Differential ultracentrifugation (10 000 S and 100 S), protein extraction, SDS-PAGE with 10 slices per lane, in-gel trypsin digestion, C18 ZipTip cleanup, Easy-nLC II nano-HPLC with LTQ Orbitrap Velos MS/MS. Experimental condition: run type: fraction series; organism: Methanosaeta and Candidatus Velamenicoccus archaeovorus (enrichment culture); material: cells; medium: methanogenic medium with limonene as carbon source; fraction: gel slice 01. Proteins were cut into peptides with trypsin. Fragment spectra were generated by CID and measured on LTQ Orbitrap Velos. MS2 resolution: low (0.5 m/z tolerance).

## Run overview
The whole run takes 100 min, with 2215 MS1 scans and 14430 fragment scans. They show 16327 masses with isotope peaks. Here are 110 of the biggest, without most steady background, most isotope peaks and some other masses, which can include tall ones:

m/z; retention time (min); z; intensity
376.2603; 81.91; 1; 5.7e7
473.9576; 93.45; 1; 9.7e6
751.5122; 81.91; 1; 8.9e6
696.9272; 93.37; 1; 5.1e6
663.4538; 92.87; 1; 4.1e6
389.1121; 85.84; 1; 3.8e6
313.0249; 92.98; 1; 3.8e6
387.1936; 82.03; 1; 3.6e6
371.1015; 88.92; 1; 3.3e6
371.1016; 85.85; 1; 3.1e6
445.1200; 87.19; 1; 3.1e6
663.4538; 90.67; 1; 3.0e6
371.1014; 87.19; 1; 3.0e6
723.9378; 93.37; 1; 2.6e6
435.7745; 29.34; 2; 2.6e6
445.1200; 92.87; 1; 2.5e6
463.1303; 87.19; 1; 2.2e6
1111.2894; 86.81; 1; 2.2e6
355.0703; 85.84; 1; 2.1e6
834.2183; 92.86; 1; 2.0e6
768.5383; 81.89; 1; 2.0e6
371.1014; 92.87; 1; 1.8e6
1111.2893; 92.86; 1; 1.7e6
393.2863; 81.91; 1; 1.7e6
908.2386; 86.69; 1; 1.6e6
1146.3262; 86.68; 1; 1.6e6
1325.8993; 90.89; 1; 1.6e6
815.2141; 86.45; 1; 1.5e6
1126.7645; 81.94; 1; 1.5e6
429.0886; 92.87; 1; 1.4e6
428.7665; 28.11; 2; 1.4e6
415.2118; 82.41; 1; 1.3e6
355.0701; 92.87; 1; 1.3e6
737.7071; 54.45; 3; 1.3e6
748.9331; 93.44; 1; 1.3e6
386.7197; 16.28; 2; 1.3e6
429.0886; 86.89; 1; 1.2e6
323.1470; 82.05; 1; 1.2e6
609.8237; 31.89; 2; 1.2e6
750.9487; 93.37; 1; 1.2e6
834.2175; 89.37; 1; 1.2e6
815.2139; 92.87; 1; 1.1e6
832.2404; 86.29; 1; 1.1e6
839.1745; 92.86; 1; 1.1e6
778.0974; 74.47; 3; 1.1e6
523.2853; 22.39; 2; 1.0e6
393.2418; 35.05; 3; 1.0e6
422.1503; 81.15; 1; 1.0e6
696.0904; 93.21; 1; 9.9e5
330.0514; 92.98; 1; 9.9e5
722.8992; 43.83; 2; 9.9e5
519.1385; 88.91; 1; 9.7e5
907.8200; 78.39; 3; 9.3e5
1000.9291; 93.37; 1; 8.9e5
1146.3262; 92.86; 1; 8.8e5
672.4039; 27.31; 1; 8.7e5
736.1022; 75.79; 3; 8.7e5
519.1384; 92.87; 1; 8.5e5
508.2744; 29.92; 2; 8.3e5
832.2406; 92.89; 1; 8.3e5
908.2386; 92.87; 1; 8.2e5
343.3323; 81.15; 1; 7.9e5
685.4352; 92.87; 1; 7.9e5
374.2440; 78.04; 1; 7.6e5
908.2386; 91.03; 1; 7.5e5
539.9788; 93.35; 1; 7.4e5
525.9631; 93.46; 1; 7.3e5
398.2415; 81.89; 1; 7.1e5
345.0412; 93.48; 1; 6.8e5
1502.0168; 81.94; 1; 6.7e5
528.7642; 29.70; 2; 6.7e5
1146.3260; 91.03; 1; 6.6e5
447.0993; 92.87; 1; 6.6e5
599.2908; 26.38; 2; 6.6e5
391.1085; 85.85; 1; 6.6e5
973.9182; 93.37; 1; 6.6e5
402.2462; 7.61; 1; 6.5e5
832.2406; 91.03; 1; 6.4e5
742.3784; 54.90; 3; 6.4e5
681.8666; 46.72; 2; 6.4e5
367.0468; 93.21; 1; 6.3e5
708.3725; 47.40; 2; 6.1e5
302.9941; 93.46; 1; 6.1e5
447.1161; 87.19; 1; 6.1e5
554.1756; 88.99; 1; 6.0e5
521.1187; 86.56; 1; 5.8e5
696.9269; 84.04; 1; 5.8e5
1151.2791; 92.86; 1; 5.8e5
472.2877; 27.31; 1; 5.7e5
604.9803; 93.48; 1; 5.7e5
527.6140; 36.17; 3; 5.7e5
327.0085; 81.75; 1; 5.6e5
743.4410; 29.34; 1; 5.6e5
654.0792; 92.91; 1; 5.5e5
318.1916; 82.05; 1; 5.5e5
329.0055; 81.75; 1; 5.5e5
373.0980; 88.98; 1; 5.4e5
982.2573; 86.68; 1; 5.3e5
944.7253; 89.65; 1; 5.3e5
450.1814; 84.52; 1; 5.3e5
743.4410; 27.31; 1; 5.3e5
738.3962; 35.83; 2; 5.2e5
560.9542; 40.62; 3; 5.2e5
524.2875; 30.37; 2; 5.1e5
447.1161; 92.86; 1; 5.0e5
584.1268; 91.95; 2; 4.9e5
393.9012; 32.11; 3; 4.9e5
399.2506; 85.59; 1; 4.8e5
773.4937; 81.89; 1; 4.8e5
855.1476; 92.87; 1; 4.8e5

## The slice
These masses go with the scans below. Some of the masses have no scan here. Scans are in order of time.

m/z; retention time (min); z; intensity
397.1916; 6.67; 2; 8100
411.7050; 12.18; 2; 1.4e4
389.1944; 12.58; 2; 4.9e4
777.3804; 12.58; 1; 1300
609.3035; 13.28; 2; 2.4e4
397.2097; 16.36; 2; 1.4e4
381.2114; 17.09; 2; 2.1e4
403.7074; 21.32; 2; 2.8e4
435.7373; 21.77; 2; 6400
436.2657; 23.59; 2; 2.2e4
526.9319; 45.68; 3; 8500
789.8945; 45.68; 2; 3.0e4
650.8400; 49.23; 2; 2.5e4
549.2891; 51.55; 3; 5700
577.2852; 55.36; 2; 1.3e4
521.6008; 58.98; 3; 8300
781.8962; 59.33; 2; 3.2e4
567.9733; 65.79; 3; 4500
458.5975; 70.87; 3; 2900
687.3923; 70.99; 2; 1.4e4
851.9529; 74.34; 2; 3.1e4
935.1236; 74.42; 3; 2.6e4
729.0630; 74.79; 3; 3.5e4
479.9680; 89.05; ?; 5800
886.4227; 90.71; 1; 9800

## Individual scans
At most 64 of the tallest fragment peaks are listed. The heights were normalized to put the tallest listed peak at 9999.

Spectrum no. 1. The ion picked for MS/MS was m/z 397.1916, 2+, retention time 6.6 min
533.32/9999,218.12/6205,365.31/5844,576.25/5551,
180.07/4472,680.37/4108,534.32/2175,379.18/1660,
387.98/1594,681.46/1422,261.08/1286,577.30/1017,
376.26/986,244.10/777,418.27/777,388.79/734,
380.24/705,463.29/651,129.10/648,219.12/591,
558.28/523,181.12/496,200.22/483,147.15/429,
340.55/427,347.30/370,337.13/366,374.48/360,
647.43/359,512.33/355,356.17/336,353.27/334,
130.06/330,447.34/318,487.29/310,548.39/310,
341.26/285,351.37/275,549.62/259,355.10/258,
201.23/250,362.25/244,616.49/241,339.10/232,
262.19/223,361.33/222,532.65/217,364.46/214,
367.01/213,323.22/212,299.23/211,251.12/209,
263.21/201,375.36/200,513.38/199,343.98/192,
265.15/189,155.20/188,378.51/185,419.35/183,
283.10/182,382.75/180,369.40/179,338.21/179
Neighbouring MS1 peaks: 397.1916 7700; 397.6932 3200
ID: IM[Oxidation]DAEAK (prob. 0.99)
Explained peaks:
* 533.32 = y5
* 218.12 = y2
* 576.25 = b5
* 680.37 = y6
* 534.32 = y5 13C
* 387.98 = precursor-H2O++
* 681.46 = y6 13C
* 261.08 = b2
* 577.30 = b5 13C
* 376.26 = b3
* 418.27 = y4
* 129.10 = y1-H2O
* 558.28 = b5-H2O
* 200.22 = y2-H2O
* 147.15 = y1
* 347.30 = y3
* 647.43 = b6
* 447.34 = b4
* 419.35 = y4 13C

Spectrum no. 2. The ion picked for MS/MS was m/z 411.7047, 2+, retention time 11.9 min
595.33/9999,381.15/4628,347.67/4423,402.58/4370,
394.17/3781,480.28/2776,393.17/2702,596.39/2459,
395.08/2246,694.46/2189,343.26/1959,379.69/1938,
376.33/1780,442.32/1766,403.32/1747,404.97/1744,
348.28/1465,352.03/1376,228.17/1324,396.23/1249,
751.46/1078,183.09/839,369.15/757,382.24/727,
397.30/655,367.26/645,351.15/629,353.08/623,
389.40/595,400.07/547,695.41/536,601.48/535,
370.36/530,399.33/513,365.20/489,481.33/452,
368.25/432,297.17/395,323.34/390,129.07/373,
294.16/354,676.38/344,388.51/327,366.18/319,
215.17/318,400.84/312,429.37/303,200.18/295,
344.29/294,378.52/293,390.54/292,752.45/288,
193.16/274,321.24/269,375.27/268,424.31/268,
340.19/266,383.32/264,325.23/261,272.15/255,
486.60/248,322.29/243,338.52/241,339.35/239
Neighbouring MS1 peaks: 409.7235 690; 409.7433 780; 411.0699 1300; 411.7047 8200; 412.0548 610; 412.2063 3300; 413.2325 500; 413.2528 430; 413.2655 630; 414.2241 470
ID: AGVDVSM[Oxidation]K (prob. 0.99)
Explained peaks:
* 595.33 = y5
* 381.15 = y3
* 347.67 = y6++
* 402.58 = precursor-H2O++
* 480.28 = y4
* 596.39 = y5 13C
* 694.46 = y6
* 343.26 = b4
* 376.33 = y7++
* 442.32 = b5
* 228.17 = b3
* 751.46 = y7
* 382.24 = y3 13C
* 695.41 = y6 13C
* 481.33 = y4 13C
* 294.16 = y2
* 200.18 = a3
* 752.45 = y7 13C
* 424.31 = b5-H2O
* 325.23 = b4-H2O

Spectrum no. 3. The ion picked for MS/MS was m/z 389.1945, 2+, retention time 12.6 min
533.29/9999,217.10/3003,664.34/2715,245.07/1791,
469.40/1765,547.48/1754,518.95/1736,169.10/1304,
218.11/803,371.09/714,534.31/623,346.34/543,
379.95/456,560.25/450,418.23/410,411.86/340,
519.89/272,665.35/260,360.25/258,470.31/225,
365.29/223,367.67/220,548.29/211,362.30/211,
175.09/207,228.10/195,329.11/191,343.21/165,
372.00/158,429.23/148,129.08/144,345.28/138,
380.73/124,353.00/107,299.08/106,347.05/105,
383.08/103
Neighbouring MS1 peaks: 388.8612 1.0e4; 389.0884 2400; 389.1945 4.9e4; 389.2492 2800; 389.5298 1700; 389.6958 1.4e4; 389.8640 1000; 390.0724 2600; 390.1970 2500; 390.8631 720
Relative to scan 1, this peptide measures about 15.99 Da lighter. Recurring here: that scan's y2, y4 and y5. Moved by the same mass: that scan's b2 to 245.07, b3 to 360.25, b5 to 560.25, y6 to 664.34.
ID: IMDAEAK (prob. 0.99)
Explained peaks:
* 533.29 = y5
* 217.10 = a2
* 664.34 = y6
* 245.07 = b2
* 218.11 = y2
* 534.31 = y5 13C
* 560.25 = b5
* 418.23 = y4
* 665.35 = y6 13C
* 360.25 = b3

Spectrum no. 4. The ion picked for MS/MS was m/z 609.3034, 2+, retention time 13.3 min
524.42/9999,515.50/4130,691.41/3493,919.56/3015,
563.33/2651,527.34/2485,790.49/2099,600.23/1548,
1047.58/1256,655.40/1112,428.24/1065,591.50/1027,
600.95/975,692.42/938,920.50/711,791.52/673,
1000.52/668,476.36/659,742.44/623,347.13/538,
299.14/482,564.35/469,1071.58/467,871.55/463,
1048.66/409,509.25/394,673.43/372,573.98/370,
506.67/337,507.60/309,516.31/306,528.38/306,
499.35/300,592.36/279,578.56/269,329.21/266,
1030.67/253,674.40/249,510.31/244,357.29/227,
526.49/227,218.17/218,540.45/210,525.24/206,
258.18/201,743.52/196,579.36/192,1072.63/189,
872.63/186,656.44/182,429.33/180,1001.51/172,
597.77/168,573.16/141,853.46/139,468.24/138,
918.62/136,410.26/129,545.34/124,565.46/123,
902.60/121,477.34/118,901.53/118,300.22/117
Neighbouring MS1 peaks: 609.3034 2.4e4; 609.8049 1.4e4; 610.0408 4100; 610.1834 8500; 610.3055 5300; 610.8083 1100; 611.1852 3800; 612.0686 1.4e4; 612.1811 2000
ID: AVQEVQSEEAK (prob. 0.99)
Explained peaks:
* 524.42 = y9++
* 515.50 = y9-H2O++
* 691.41 = y6
* 919.56 = y8
* 563.33 = y5
* 527.34 = b5
* 790.49 = y7
* 600.23 = precursor-H2O++
* 1047.58 = y9
* 655.40 = b6
* 428.24 = b4
* 692.42 = y6 13C
* 920.50 = y8 13C
* 791.52 = y7 13C
* 1000.52 = b9
* 476.36 = y4
* 742.44 = b7
* 347.13 = y3
* 299.14 = b3
* 564.35 = y5 13C
* 1071.58 = b10
* 871.55 = b8
* 1048.66 = y9 13C
* 509.25 = b5-H2O
* 673.43 = y6-H2O
* 573.98 = y10++
* 528.38 = b5 13C
* 499.35 = a5
* 329.21 = y3-H2O
* 218.17 = y2
* 743.52 = b7 13C
* 1072.63 = b10 13C
* 872.63 = b8 13C
* 656.44 = b6 13C
* 429.33 = b4 13C
* 1001.51 = b9 13C
* 477.34 = y4 13C

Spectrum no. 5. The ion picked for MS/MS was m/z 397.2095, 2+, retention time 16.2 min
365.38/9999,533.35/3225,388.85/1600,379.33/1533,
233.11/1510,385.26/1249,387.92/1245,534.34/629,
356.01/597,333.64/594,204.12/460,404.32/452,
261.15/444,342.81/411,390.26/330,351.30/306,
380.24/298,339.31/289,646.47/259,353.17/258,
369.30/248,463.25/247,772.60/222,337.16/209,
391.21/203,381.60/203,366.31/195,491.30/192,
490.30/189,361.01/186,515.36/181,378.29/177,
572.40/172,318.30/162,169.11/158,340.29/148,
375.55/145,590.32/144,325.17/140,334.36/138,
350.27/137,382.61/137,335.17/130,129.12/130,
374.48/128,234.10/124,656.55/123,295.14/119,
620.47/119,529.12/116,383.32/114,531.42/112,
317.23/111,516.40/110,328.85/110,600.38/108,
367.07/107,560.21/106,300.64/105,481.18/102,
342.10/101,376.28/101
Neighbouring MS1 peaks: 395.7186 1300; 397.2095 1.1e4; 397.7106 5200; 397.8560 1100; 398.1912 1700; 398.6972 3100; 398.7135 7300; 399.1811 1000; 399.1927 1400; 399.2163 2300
ID: M[Oxidation]IESLGK (prob. 0.99)
Explained peaks:
* 533.35 = y5
* 233.11 = a2
* 387.92 = precursor-H2O++
* 534.34 = y5 13C
* 204.12 = y2
* 404.32 = y4
* 261.15 = b2
* 390.26 = b3
* 646.47 = y6

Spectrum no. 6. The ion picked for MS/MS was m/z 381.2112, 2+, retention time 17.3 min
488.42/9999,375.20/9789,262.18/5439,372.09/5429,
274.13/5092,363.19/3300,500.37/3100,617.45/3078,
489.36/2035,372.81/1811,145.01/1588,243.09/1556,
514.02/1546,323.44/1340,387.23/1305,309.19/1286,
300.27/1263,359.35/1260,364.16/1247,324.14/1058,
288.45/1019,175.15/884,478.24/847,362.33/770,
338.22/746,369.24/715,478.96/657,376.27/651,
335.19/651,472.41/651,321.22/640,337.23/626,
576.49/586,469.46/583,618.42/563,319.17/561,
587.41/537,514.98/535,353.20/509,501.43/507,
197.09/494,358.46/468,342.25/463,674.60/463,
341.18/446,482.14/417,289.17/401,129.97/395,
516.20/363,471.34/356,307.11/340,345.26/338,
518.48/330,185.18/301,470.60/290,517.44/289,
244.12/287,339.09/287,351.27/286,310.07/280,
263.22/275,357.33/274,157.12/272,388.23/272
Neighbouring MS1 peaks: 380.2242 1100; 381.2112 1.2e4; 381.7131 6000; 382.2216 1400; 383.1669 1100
ID: SGELISR (prob. 0.90)
Explained peaks:
* 488.42 = y4
* 375.20 = y3
* 262.18 = y2
* 372.09 = precursor-H2O++
* 274.13 = b3
* 500.37 = b5
* 617.45 = y5
* 489.36 = y4 13C
* 145.01 = b2
* 387.23 = b4
* 309.19 = y5++
* 300.27 = y5-H2O++
* 175.15 = y1
* 369.24 = b4-H2O
* 376.27 = y3 13C
* 618.42 = y5 13C
* 587.41 = b6
* 501.43 = b5 13C
* 471.34 = y4-NH3
* 357.33 = y3-H2O
* 157.12 = y1-H2O
* 388.23 = b4 13C

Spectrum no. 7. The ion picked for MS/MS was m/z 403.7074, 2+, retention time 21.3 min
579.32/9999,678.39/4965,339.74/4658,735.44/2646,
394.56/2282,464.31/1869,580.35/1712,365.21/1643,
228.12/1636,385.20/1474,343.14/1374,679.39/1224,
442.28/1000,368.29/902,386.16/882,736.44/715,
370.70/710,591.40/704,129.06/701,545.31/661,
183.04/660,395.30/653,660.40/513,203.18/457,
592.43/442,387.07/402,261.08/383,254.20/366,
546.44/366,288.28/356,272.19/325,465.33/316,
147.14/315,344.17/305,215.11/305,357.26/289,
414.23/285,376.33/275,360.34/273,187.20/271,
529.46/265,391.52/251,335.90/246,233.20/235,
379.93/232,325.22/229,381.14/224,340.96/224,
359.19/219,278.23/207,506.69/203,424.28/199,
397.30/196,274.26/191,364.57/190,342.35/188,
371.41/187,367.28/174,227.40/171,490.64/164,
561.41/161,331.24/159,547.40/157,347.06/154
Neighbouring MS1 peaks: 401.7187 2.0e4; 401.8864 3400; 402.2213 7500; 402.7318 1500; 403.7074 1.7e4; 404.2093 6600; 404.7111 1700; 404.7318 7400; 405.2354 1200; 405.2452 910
Compared with scan 2, the neutral mass is about 15.99 Da lighter. The peaks in common include that scan's b3, b4 and b5. Moved by the same mass: scan 2's y2 to 278.23, y3 to 365.21, y4 to 464.31, y5 to 579.32, y6 to 678.39.
ID: AGVDVSMK (prob. 0.99)
Explained peaks:
* 579.32 = y5
* 678.39 = y6
* 339.74 = y6++
* 735.44 = y7
* 394.56 = precursor-H2O++
* 464.31 = y4
* 580.35 = y5 13C
* 365.21 = y3
* 228.12 = b3
* 343.14 = b4
* 679.39 = y6 13C
* 442.28 = b5
* 368.29 = y7++
* 736.44 = y7 13C
* 129.06 = b2
* 465.33 = y4 13C
* 147.14 = y1
* 414.23 = a5
* 325.22 = b4-H2O
* 278.23 = y2
* 424.28 = b5-H2O

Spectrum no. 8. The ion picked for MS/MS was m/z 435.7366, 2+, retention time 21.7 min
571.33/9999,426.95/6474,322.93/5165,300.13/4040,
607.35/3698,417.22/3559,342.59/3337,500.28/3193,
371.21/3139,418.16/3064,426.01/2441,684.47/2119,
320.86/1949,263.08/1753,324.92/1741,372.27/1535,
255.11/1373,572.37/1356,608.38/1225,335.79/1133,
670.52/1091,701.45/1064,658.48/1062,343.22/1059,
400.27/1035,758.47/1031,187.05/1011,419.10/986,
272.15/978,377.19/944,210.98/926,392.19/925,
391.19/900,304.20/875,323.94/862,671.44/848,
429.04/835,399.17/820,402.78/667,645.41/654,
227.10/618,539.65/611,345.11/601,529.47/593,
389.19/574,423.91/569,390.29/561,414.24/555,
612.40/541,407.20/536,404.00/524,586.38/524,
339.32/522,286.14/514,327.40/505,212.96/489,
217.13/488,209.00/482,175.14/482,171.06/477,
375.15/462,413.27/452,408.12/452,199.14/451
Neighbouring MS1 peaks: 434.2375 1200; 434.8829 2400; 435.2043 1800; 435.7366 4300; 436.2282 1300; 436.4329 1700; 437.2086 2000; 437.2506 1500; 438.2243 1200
ID: DAIAEPVR (prob. 0.95)
Explained peaks:
* 571.33 = y5
* 426.95 = precursor-H2O++
* 300.13 = b3
* 342.59 = y6++
* 500.28 = y4
* 371.21 = y3 or b4
* 684.47 = y6
* 572.37 = y5 13C
* 187.05 = b2
* 272.15 = a3
* 286.14 = y5++
* 175.14 = y1

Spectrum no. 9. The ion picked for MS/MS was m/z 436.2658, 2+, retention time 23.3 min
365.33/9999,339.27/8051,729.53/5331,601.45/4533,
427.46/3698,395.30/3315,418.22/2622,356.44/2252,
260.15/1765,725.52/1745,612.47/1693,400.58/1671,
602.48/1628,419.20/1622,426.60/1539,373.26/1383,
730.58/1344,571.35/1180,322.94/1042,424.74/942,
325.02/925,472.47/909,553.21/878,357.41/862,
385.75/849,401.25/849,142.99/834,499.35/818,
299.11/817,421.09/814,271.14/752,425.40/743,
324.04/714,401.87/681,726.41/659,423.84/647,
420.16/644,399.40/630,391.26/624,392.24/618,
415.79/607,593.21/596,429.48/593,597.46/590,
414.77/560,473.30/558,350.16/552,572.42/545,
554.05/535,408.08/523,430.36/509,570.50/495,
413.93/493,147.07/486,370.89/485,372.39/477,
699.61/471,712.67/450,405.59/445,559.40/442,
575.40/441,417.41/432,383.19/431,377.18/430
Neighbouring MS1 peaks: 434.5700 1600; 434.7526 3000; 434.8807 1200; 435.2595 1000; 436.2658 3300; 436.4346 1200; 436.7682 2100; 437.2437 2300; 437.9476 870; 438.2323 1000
ID: AAQEVLLK (prob. 0.99)
Explained peaks:
* 365.33 = y6++
* 729.53 = y6
* 601.45 = y5
* 427.46 = precursor-H2O++
* 356.44 = y3-NH3 or y6-H2O++
* 260.15 = y2
* 725.52 = b7
* 612.47 = b6
* 602.48 = y5 13C
* 373.26 = y3
* 730.58 = y6 13C
* 472.47 = y4
* 499.35 = b5
* 271.14 = b3
* 726.41 = b7 13C
* 383.19 = b4-NH3

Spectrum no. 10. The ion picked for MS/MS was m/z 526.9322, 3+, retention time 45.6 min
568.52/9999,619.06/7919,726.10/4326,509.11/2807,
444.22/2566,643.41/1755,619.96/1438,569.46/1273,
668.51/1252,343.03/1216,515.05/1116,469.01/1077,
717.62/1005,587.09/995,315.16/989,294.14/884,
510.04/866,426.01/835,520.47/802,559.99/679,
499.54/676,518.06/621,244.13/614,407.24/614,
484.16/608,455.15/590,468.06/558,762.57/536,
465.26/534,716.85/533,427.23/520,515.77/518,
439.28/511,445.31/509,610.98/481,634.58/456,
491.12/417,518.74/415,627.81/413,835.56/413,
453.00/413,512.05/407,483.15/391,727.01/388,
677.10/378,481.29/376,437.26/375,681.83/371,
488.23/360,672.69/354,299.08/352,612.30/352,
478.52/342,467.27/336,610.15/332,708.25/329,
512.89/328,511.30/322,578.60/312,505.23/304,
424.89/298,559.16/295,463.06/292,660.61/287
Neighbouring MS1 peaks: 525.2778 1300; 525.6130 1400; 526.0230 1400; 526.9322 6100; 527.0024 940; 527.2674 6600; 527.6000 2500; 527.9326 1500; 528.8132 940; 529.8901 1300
ID: GADVTPEM[Oxidation]NQLLFK (prob. 0.99)
Explained peaks:
* 568.52 = y9++
* 619.06 = y10++
* 726.10 = y12++
* 444.22 = b5
* 643.41 = b12++
* 668.51 = y11++
* 343.03 = b4
* 587.09 = b11++
* 315.16 = a4
* 294.14 = y2
* 520.47 = y4
* 244.13 = b3
* 407.24 = y3
* 445.31 = b5 13C

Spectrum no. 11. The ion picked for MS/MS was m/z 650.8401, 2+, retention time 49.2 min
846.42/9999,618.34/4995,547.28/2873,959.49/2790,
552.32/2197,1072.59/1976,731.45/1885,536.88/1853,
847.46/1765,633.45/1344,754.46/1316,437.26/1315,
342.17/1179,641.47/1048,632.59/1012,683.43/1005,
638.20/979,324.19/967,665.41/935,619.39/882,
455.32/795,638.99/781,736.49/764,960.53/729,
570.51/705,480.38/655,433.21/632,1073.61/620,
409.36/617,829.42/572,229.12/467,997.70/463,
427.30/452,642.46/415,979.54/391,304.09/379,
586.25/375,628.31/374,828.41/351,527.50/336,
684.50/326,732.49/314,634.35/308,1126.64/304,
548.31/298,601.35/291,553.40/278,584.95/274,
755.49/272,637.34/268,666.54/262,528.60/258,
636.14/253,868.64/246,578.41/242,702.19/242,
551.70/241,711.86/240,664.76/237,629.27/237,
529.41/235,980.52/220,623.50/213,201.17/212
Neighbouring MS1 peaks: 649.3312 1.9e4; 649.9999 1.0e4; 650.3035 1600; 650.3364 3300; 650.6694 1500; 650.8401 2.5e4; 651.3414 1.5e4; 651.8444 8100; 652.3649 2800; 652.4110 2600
ID: EVLIDIANEER (prob. 0.99)
Explained peaks:
* 846.42 = y7
* 618.34 = y5
* 547.28 = y4
* 959.49 = y8
* 552.32 = b5-H2O
* 1072.59 = y9
* 731.45 = y6
* 536.88 = y9++
* 847.46 = y7 13C
* 754.46 = b7
* 437.26 = b4-H2O
* 342.17 = b3
* 683.43 = b6
* 324.19 = b3-H2O
* 665.41 = b6-H2O
* 619.39 = y5 13C
* 455.32 = b4
* 736.49 = b7-H2O
* 960.53 = y8 13C
* 480.38 = y8++
* 433.21 = y3
* 1073.61 = y9 13C
* 829.42 = y7-NH3
* 229.12 = b2
* 427.30 = a4
* 979.54 = b9-H2O
* 304.09 = y2
* 828.41 = y7-H2O
* 684.50 = b6 13C
* 732.49 = y6 13C
* 1126.64 = b10
* 548.31 = y4 13C
* 601.35 = y5-NH3
* 553.40 = b5-H2O 13C
* 755.49 = b7 13C
* 666.54 = b6-H2O 13C
* 868.64 = b8
* 201.17 = a2

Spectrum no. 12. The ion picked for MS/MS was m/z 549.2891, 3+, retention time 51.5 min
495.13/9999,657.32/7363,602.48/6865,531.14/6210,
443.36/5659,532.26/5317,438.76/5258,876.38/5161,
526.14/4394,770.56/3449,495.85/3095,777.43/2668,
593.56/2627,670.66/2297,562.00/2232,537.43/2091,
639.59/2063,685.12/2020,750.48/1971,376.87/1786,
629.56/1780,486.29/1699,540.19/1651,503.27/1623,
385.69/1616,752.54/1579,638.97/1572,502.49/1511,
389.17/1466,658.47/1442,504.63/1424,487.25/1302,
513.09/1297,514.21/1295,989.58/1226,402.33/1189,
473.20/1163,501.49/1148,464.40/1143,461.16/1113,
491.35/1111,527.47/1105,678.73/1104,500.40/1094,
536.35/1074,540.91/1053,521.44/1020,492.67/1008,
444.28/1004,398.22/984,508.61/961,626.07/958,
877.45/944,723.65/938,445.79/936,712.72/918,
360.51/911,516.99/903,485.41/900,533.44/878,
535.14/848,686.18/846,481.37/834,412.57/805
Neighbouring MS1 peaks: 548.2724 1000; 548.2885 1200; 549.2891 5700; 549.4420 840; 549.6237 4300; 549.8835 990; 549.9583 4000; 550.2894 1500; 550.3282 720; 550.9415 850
ID: RDGGEFDVLLTPQAK (prob. 0.99)
Explained peaks:
* 495.13 = b9++
* 657.32 = y6
* 602.48 = b11++
* 443.36 = y4
* 438.76 = b8++
* 876.38 = b8
* 770.56 = y7
* 777.43 = b7
* 750.48 = b14++
* 385.69 = y7++
* 389.17 = b7++
* 658.47 = y6 13C
* 989.58 = b9
* 444.28 = y4 13C
* 877.45 = b8 13C

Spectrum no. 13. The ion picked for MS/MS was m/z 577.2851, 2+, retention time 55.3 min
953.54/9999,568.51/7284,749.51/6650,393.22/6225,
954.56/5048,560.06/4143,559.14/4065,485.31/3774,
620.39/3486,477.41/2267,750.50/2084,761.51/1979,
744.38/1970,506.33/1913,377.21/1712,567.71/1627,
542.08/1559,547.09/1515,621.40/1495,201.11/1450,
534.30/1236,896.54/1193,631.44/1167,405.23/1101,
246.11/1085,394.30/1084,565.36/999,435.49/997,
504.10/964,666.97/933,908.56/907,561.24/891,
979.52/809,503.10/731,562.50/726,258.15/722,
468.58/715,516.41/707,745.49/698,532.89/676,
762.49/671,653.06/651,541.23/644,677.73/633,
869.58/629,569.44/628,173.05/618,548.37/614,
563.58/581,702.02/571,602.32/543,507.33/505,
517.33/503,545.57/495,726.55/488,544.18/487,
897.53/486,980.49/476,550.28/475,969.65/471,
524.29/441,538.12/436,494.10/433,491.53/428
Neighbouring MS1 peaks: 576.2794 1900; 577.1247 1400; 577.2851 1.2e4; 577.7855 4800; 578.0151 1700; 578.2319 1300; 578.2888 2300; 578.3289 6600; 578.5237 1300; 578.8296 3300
ID: AEGFENIFAR (prob. 0.99)
Explained peaks:
* 953.54 = y8
* 568.51 = precursor-H2O++
* 749.51 = y6
* 393.22 = y3
* 954.56 = y8 13C
* 620.39 = y5
* 477.41 = y8++
* 750.50 = y6 13C
* 761.51 = b7
* 744.38 = b7-NH3
* 506.33 = y4
* 377.21 = a4
* 542.08 = y9++
* 621.40 = y5 13C
* 201.11 = b2
* 534.30 = b5
* 896.54 = y7
* 405.23 = b4
* 246.11 = y2
* 394.30 = y3 13C
* 908.56 = b8
* 979.52 = b9
* 258.15 = b3
* 516.41 = b5-H2O
* 745.49 = b7-NH3 13C
* 762.49 = b7 13C
* 173.05 = a2
* 507.33 = y4 13C
* 897.53 = y7 13C
* 980.49 = b9 13C

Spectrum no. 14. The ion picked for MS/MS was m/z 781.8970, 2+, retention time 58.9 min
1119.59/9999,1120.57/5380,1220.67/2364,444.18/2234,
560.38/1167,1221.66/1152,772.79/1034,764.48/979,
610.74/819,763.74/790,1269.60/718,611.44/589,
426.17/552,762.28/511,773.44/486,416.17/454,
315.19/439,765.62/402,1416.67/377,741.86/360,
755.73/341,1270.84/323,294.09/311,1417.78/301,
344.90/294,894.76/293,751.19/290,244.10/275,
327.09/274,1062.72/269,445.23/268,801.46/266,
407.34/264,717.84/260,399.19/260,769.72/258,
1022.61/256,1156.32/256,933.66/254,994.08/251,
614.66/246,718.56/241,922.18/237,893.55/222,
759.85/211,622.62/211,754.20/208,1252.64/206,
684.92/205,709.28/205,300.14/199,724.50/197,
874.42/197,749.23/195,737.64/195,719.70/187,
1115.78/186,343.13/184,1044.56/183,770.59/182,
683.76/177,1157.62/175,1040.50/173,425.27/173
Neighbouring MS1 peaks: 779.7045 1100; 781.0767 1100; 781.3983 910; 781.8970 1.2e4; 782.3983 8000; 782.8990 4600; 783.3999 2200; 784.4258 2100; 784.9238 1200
Compared with scan 10, the neutral mass is about 16.00 Da lighter. Shared peaks include scan 10's b3, b4, b5, y2 and y3. Shifted by that mass, divided by the ion's charge: scan 10's y9++ to 560.38, y10++ to 610.74, y12++ to 717.84.
ID: GADVTPEMNQLLFK (prob. 0.99)
Explained peaks:
* 1119.59 = y9
* 1120.57 = y9 13C
* 1220.67 = y10
* 444.18 = b5
* 560.38 = y9++
* 1221.66 = y10 13C
* 772.79 = precursor-H2O++
* 610.74 = y10++
* 1269.60 = b12
* 426.17 = b5-H2O
* 416.17 = a5
* 315.19 = a4
* 294.09 = y2
* 244.10 = b3
* 445.23 = b5 13C
* 801.46 = b8
* 407.34 = y3
* 717.84 = y12++
* 1022.61 = y8
* 893.55 = y7
* 1252.64 = b12-NH3
* 343.13 = b4

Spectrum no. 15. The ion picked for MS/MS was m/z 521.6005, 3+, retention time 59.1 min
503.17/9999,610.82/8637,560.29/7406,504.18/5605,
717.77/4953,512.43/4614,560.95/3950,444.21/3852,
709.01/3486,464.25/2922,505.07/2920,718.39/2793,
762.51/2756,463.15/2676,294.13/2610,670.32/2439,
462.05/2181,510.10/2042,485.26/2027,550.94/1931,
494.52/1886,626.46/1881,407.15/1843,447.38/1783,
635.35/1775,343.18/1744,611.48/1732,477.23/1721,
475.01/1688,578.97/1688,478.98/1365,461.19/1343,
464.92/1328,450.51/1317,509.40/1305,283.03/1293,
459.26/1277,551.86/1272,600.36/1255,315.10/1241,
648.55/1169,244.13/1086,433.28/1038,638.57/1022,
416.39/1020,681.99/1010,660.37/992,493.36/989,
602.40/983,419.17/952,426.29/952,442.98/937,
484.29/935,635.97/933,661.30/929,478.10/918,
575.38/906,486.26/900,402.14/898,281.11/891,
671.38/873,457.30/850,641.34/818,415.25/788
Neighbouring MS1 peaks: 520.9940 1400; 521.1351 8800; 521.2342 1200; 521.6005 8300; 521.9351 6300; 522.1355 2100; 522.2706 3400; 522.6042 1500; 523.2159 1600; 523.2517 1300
The same neutral mass as scan 14, at another charge and at about the same time. Recurring here: that scan's b3, b4, b5, y2, y3, y9++, y10++ and y12++.
ID: GADVTPEMNQLLFK (prob. 0.99)
Explained peaks:
* 610.82 = y10++
* 560.29 = y9++
* 717.77 = y12++
* 444.21 = b5
* 709.01 = b13++
* 762.51 = y6
* 294.13 = y2
* 670.32 = b7
* 407.15 = y3
* 447.38 = y7++
* 635.35 = b12++
* 343.18 = b4
* 578.97 = b11++
* 648.55 = y5
* 244.13 = b3
* 660.37 = y11++
* 671.38 = b7 13C

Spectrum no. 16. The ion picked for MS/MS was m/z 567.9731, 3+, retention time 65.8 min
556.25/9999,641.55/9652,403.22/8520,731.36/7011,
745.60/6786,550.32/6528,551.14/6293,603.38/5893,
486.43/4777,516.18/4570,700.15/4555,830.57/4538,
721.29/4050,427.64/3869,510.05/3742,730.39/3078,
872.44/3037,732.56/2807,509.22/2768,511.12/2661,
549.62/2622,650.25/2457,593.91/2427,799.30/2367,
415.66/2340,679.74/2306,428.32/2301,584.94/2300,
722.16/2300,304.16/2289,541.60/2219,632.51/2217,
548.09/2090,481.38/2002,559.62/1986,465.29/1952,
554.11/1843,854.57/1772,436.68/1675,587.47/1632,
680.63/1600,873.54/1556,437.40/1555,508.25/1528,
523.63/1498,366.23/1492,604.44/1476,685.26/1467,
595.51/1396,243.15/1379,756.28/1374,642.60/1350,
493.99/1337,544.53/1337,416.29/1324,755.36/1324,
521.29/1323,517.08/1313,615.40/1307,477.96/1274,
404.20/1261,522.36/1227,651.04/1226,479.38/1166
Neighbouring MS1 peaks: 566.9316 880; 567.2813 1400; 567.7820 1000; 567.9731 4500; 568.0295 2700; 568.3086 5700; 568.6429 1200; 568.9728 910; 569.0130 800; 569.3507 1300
ID: NGATGTIGTVVQSLVER (prob. 0.99)
Explained peaks:
* 641.55 = b14-H2O++
* 403.22 = y3
* 731.36 = y6
* 550.32 = b12++
* 603.38 = y5
* 486.43 = b11++
* 516.18 = y4 or y9++
* 700.15 = b15++
* 830.57 = y7
* 730.39 = y14++
* 872.44 = b10
* 732.56 = y6 13C
* 650.25 = b14++
* 593.91 = b13++
* 304.16 = y2
* 465.29 = y8++
* 436.68 = b10++
* 873.54 = b10 13C
* 366.23 = y6++
* 604.44 = y5 13C
* 243.15 = b3
* 544.53 = y10++
* 755.36 = b9-H2O or b16-H2O++
* 615.40 = b7
* 404.20 = y3 13C

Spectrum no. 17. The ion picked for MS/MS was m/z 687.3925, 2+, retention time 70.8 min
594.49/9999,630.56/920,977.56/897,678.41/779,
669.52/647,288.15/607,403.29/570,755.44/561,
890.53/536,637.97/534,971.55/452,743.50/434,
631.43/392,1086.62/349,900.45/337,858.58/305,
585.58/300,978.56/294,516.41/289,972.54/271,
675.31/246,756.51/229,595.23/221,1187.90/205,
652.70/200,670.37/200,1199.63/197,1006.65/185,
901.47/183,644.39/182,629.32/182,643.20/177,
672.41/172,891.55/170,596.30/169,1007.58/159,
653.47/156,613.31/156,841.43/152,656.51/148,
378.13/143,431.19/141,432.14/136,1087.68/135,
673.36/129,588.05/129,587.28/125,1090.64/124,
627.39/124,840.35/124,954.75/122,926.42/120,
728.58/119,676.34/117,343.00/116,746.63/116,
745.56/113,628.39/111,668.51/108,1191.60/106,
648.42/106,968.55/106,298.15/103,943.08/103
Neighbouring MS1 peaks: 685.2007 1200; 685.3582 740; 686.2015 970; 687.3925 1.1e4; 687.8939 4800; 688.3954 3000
ID: VSPLSFNLIDIR (prob. 0.99)
Explained peaks:
* 594.49 = y10++
* 977.56 = y8
* 678.41 = precursor-H2O++
* 288.15 = y2
* 403.29 = y3
* 890.53 = y7
* 637.97 = y11++
* 971.55 = b9
* 743.50 = y6
* 631.43 = b6
* 1086.62 = b10
* 858.58 = b8
* 978.56 = y8 13C
* 516.41 = y4
* 972.54 = b9 13C
* 891.55 = y7 13C
* 1087.68 = b10 13C

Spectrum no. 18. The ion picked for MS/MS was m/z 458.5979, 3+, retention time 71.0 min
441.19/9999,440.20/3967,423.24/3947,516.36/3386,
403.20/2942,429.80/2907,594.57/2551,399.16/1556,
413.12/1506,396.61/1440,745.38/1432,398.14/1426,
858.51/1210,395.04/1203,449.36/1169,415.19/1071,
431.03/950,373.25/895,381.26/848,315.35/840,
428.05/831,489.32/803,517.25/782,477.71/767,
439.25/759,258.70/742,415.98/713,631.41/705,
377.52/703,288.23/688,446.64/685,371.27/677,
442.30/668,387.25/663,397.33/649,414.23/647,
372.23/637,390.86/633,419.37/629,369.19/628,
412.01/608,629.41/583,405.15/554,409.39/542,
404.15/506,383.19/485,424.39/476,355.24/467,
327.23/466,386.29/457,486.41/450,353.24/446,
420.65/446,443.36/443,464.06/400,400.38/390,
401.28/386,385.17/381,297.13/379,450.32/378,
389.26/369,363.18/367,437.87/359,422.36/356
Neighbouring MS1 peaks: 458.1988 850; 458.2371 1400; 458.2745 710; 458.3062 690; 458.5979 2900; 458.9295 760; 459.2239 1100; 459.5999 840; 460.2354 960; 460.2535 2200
The same neutral mass as scan 17, in a different charge state and at about the same time. Shared peaks include that scan's b6, b8, y2, y3, y4 and y10++.
ID: VSPLSFNLIDIR (prob. 0.99)
Explained peaks:
* 516.36 = y4
* 403.20 = y3
* 429.80 = b8++
* 594.57 = y10++
* 745.38 = b7
* 858.51 = b8
* 373.25 = b7++
* 315.35 = y5++
* 489.32 = y8++
* 517.25 = y4 13C
* 631.41 = b6
* 288.23 = y2
* 397.33 = b4
* 629.41 = y5
* 404.15 = y3 13C

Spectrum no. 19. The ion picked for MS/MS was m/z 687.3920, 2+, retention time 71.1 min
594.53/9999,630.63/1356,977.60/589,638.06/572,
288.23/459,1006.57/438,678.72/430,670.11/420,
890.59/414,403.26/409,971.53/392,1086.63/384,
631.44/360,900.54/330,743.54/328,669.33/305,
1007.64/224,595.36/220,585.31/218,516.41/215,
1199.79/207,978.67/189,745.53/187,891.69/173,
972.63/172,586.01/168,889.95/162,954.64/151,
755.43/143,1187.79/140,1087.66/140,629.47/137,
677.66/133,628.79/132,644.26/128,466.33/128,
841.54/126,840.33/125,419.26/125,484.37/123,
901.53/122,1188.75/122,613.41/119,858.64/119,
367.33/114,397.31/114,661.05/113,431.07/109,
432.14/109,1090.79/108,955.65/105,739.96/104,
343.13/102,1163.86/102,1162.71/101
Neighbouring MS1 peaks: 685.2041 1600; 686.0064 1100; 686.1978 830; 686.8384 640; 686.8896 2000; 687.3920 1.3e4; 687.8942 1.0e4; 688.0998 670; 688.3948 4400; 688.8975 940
Same precursor as scan 17 and at about the same time. Recurring here: that scan's y2, y3, y4, y6, y7, y8, y10++ and y11++.
ID: VSPLSFNLIDIR (prob. 0.99)
Explained peaks:
* 594.53 = y10++
* 977.60 = y8
* 638.06 = y11++
* 288.23 = y2
* 890.59 = y7
* 403.26 = y3
* 971.53 = b9
* 1086.63 = b10
* 631.44 = b6
* 743.54 = y6
* 516.41 = y4
* 1199.79 = b11
* 978.67 = y8 13C
* 891.69 = y7 13C
* 972.63 = b9 13C
* 1087.66 = b10 13C

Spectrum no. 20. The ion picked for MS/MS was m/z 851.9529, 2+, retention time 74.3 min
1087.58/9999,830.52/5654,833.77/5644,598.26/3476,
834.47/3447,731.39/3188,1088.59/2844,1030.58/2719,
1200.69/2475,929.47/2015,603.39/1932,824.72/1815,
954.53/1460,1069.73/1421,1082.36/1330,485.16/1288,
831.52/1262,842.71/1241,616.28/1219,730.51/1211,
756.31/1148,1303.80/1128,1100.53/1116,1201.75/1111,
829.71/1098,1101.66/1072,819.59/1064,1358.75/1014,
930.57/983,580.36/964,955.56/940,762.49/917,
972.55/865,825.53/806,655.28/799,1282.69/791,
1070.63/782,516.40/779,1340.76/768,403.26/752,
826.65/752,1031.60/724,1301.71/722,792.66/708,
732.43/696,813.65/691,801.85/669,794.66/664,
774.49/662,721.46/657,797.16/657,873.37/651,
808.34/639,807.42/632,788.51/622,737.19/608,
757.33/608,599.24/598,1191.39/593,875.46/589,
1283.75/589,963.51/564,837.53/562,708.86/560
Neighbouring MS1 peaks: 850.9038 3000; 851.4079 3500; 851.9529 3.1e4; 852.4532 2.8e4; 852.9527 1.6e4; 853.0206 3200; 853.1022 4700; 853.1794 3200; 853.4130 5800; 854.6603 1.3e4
Compared with scan 16, this peptide measures about 0.99 Da heavier. The peaks in common include that scan's y3, y5, y6, y7 and y14++.
ID: N[Deamidated]GATGTIGTVVQSLVER (prob. 0.98)
Explained peaks:
* 1087.58 = y10
* 830.52 = y7
* 598.26 = b7-H2O
* 731.39 = y6
* 1088.59 = y10 13C
* 1030.58 = y9
* 1200.69 = y11
* 929.47 = y8
* 603.39 = y5
* 954.53 = b11-H2O
* 485.16 = b6-H2O
* 831.52 = y7 13C
* 616.28 = b7
* 730.51 = y14++
* 756.31 = b9-H2O
* 1100.53 = b12
* 1201.75 = y11 13C
* 1358.75 = y13
* 930.57 = y8 13C
* 955.56 = b11-H2O 13C
* 972.55 = b11
* 655.28 = b8-H2O
* 1282.69 = b14-H2O
* 516.40 = y4
* 1340.76 = y13-H2O
* 403.26 = y3
* 1031.60 = y9 13C
* 1301.71 = y12
* 732.43 = y6 13C
* 794.66 = y16++
* 774.49 = b9
* 873.37 = b10

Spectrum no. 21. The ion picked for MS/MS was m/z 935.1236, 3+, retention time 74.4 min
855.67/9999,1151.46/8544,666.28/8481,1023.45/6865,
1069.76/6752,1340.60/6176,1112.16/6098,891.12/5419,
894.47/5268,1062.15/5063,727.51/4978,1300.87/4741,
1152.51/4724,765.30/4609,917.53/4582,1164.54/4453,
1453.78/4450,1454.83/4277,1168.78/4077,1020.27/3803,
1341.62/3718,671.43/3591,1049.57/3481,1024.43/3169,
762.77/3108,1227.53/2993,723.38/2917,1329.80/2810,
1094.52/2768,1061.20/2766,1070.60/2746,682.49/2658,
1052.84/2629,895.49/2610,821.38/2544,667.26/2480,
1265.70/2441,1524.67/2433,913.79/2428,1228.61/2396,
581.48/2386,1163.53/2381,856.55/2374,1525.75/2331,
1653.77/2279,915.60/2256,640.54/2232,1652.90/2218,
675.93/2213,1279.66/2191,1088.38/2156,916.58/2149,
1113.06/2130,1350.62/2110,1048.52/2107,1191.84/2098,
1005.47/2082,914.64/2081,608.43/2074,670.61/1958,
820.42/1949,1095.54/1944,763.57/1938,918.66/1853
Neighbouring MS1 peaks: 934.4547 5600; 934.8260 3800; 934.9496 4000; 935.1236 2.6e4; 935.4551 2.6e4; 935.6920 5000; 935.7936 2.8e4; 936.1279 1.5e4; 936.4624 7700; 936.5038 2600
ID: LLQILTGDEDELLAQGAEEVDEM[Oxidation]AGK (prob. 0.99)
Explained peaks:
* 855.67 = b16++
* 1151.46 = y11
* 666.28 = y6
* 1023.45 = y9
* 1069.76 = b20++
* 1340.60 = b12
* 1112.16 = y21++
* 891.12 = b17++
* 894.47 = y8
* 727.51 = b13++
* 1300.87 = b24++
* 1152.51 = y11 13C
* 765.30 = y7
* 1453.78 = b13
* 1454.83 = b13 13C
* 1168.78 = y22++
* 1020.27 = b19++
* 1341.62 = b12 13C
* 1024.43 = y9 13C
* 762.77 = b14++
* 1227.53 = b11
* 723.38 = y14-H2O++
* 1094.52 = y10
* 682.49 = b6
* 895.49 = y8 13C
* 667.26 = y6 13C
* 1524.67 = b14
* 1228.61 = b11 13C
* 581.48 = b5
* 1525.75 = b14 13C
* 1653.77 = b15 13C
* 640.54 = y12++
* 1652.90 = b15
* 675.93 = y13++
* 1279.66 = y12
* 1350.62 = y13
* 1191.84 = b22++
* 1005.47 = y9-H2O
* 1095.54 = y10 13C

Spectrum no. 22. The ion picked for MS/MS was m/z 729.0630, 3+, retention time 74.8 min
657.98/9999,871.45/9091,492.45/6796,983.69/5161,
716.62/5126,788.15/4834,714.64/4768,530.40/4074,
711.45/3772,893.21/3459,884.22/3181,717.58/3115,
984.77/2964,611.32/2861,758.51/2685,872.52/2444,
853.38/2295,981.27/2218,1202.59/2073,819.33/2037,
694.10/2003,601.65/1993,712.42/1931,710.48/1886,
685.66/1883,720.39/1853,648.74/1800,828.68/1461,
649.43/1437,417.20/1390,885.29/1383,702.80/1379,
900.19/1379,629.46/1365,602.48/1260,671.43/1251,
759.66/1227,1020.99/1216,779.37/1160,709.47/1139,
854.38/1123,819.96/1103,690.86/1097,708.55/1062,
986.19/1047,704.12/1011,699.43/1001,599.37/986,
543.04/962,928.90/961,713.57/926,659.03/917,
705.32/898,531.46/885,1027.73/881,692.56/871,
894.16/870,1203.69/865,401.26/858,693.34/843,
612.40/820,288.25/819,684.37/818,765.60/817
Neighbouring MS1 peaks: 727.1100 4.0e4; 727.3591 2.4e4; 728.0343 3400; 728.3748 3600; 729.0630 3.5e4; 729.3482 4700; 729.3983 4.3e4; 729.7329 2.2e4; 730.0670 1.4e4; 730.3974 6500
ID: LSEAPIFIDDTPGISVLELR (prob. 0.99)
Explained peaks:
* 657.98 = y12++
* 871.45 = b8
* 492.45 = y9++
* 983.69 = y9
* 716.62 = y6
* 788.15 = y14++
* 714.64 = y13++
* 530.40 = y4
* 893.21 = y16++
* 884.22 = y16-H2O++
* 717.58 = y6 13C
* 984.77 = y9 13C
* 611.32 = b6
* 758.51 = b7
* 872.52 = b8 13C
* 1202.59 = b11
* 828.68 = b16++
* 417.20 = y3
* 629.46 = y5
* 759.66 = b7 13C
* 699.43 = y6-NH3
* 543.04 = y10++
* 928.90 = y17++
* 531.46 = y4 13C
* 1203.69 = b11 13C
* 401.26 = b4
* 612.40 = b6 13C
* 288.25 = y2

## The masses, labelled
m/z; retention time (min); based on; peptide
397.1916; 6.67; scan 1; IM[Oxidation]DAEAK
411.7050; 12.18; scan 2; AGVDVSM[Oxidation]K
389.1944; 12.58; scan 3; IMDAEAK
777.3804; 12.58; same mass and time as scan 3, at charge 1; IMDAEAK
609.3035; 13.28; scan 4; AVQEVQSEEAK
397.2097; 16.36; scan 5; M[Oxidation]IESLGK
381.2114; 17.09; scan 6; SGELISR
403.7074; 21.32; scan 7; AGVDVSMK
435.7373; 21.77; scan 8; DAIAEPVR
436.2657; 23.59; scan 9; AAQEVLLK
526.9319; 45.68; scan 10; GADVTPEM[Oxidation]NQLLFK
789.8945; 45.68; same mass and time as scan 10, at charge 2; GADVTPEM[Oxidation]NQLLFK
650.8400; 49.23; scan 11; EVLIDIANEER
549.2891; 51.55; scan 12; RDGGEFDVLLTPQAK
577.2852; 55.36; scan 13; AEGFENIFAR
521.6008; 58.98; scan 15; GADVTPEMNQLLFK
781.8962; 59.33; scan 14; GADVTPEMNQLLFK
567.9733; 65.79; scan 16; NGATGTIGTVVQSLVER
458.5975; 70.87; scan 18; VSPLSFNLIDIR
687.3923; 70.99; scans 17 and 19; VSPLSFNLIDIR
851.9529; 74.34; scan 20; N[Deamidated]GATGTIGTVVQSLVER
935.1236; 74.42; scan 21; LLQILTGDEDELLAQGAEEVDEM[Oxidation]AGK
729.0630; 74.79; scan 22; LSEAPIFIDDTPGISVLELR
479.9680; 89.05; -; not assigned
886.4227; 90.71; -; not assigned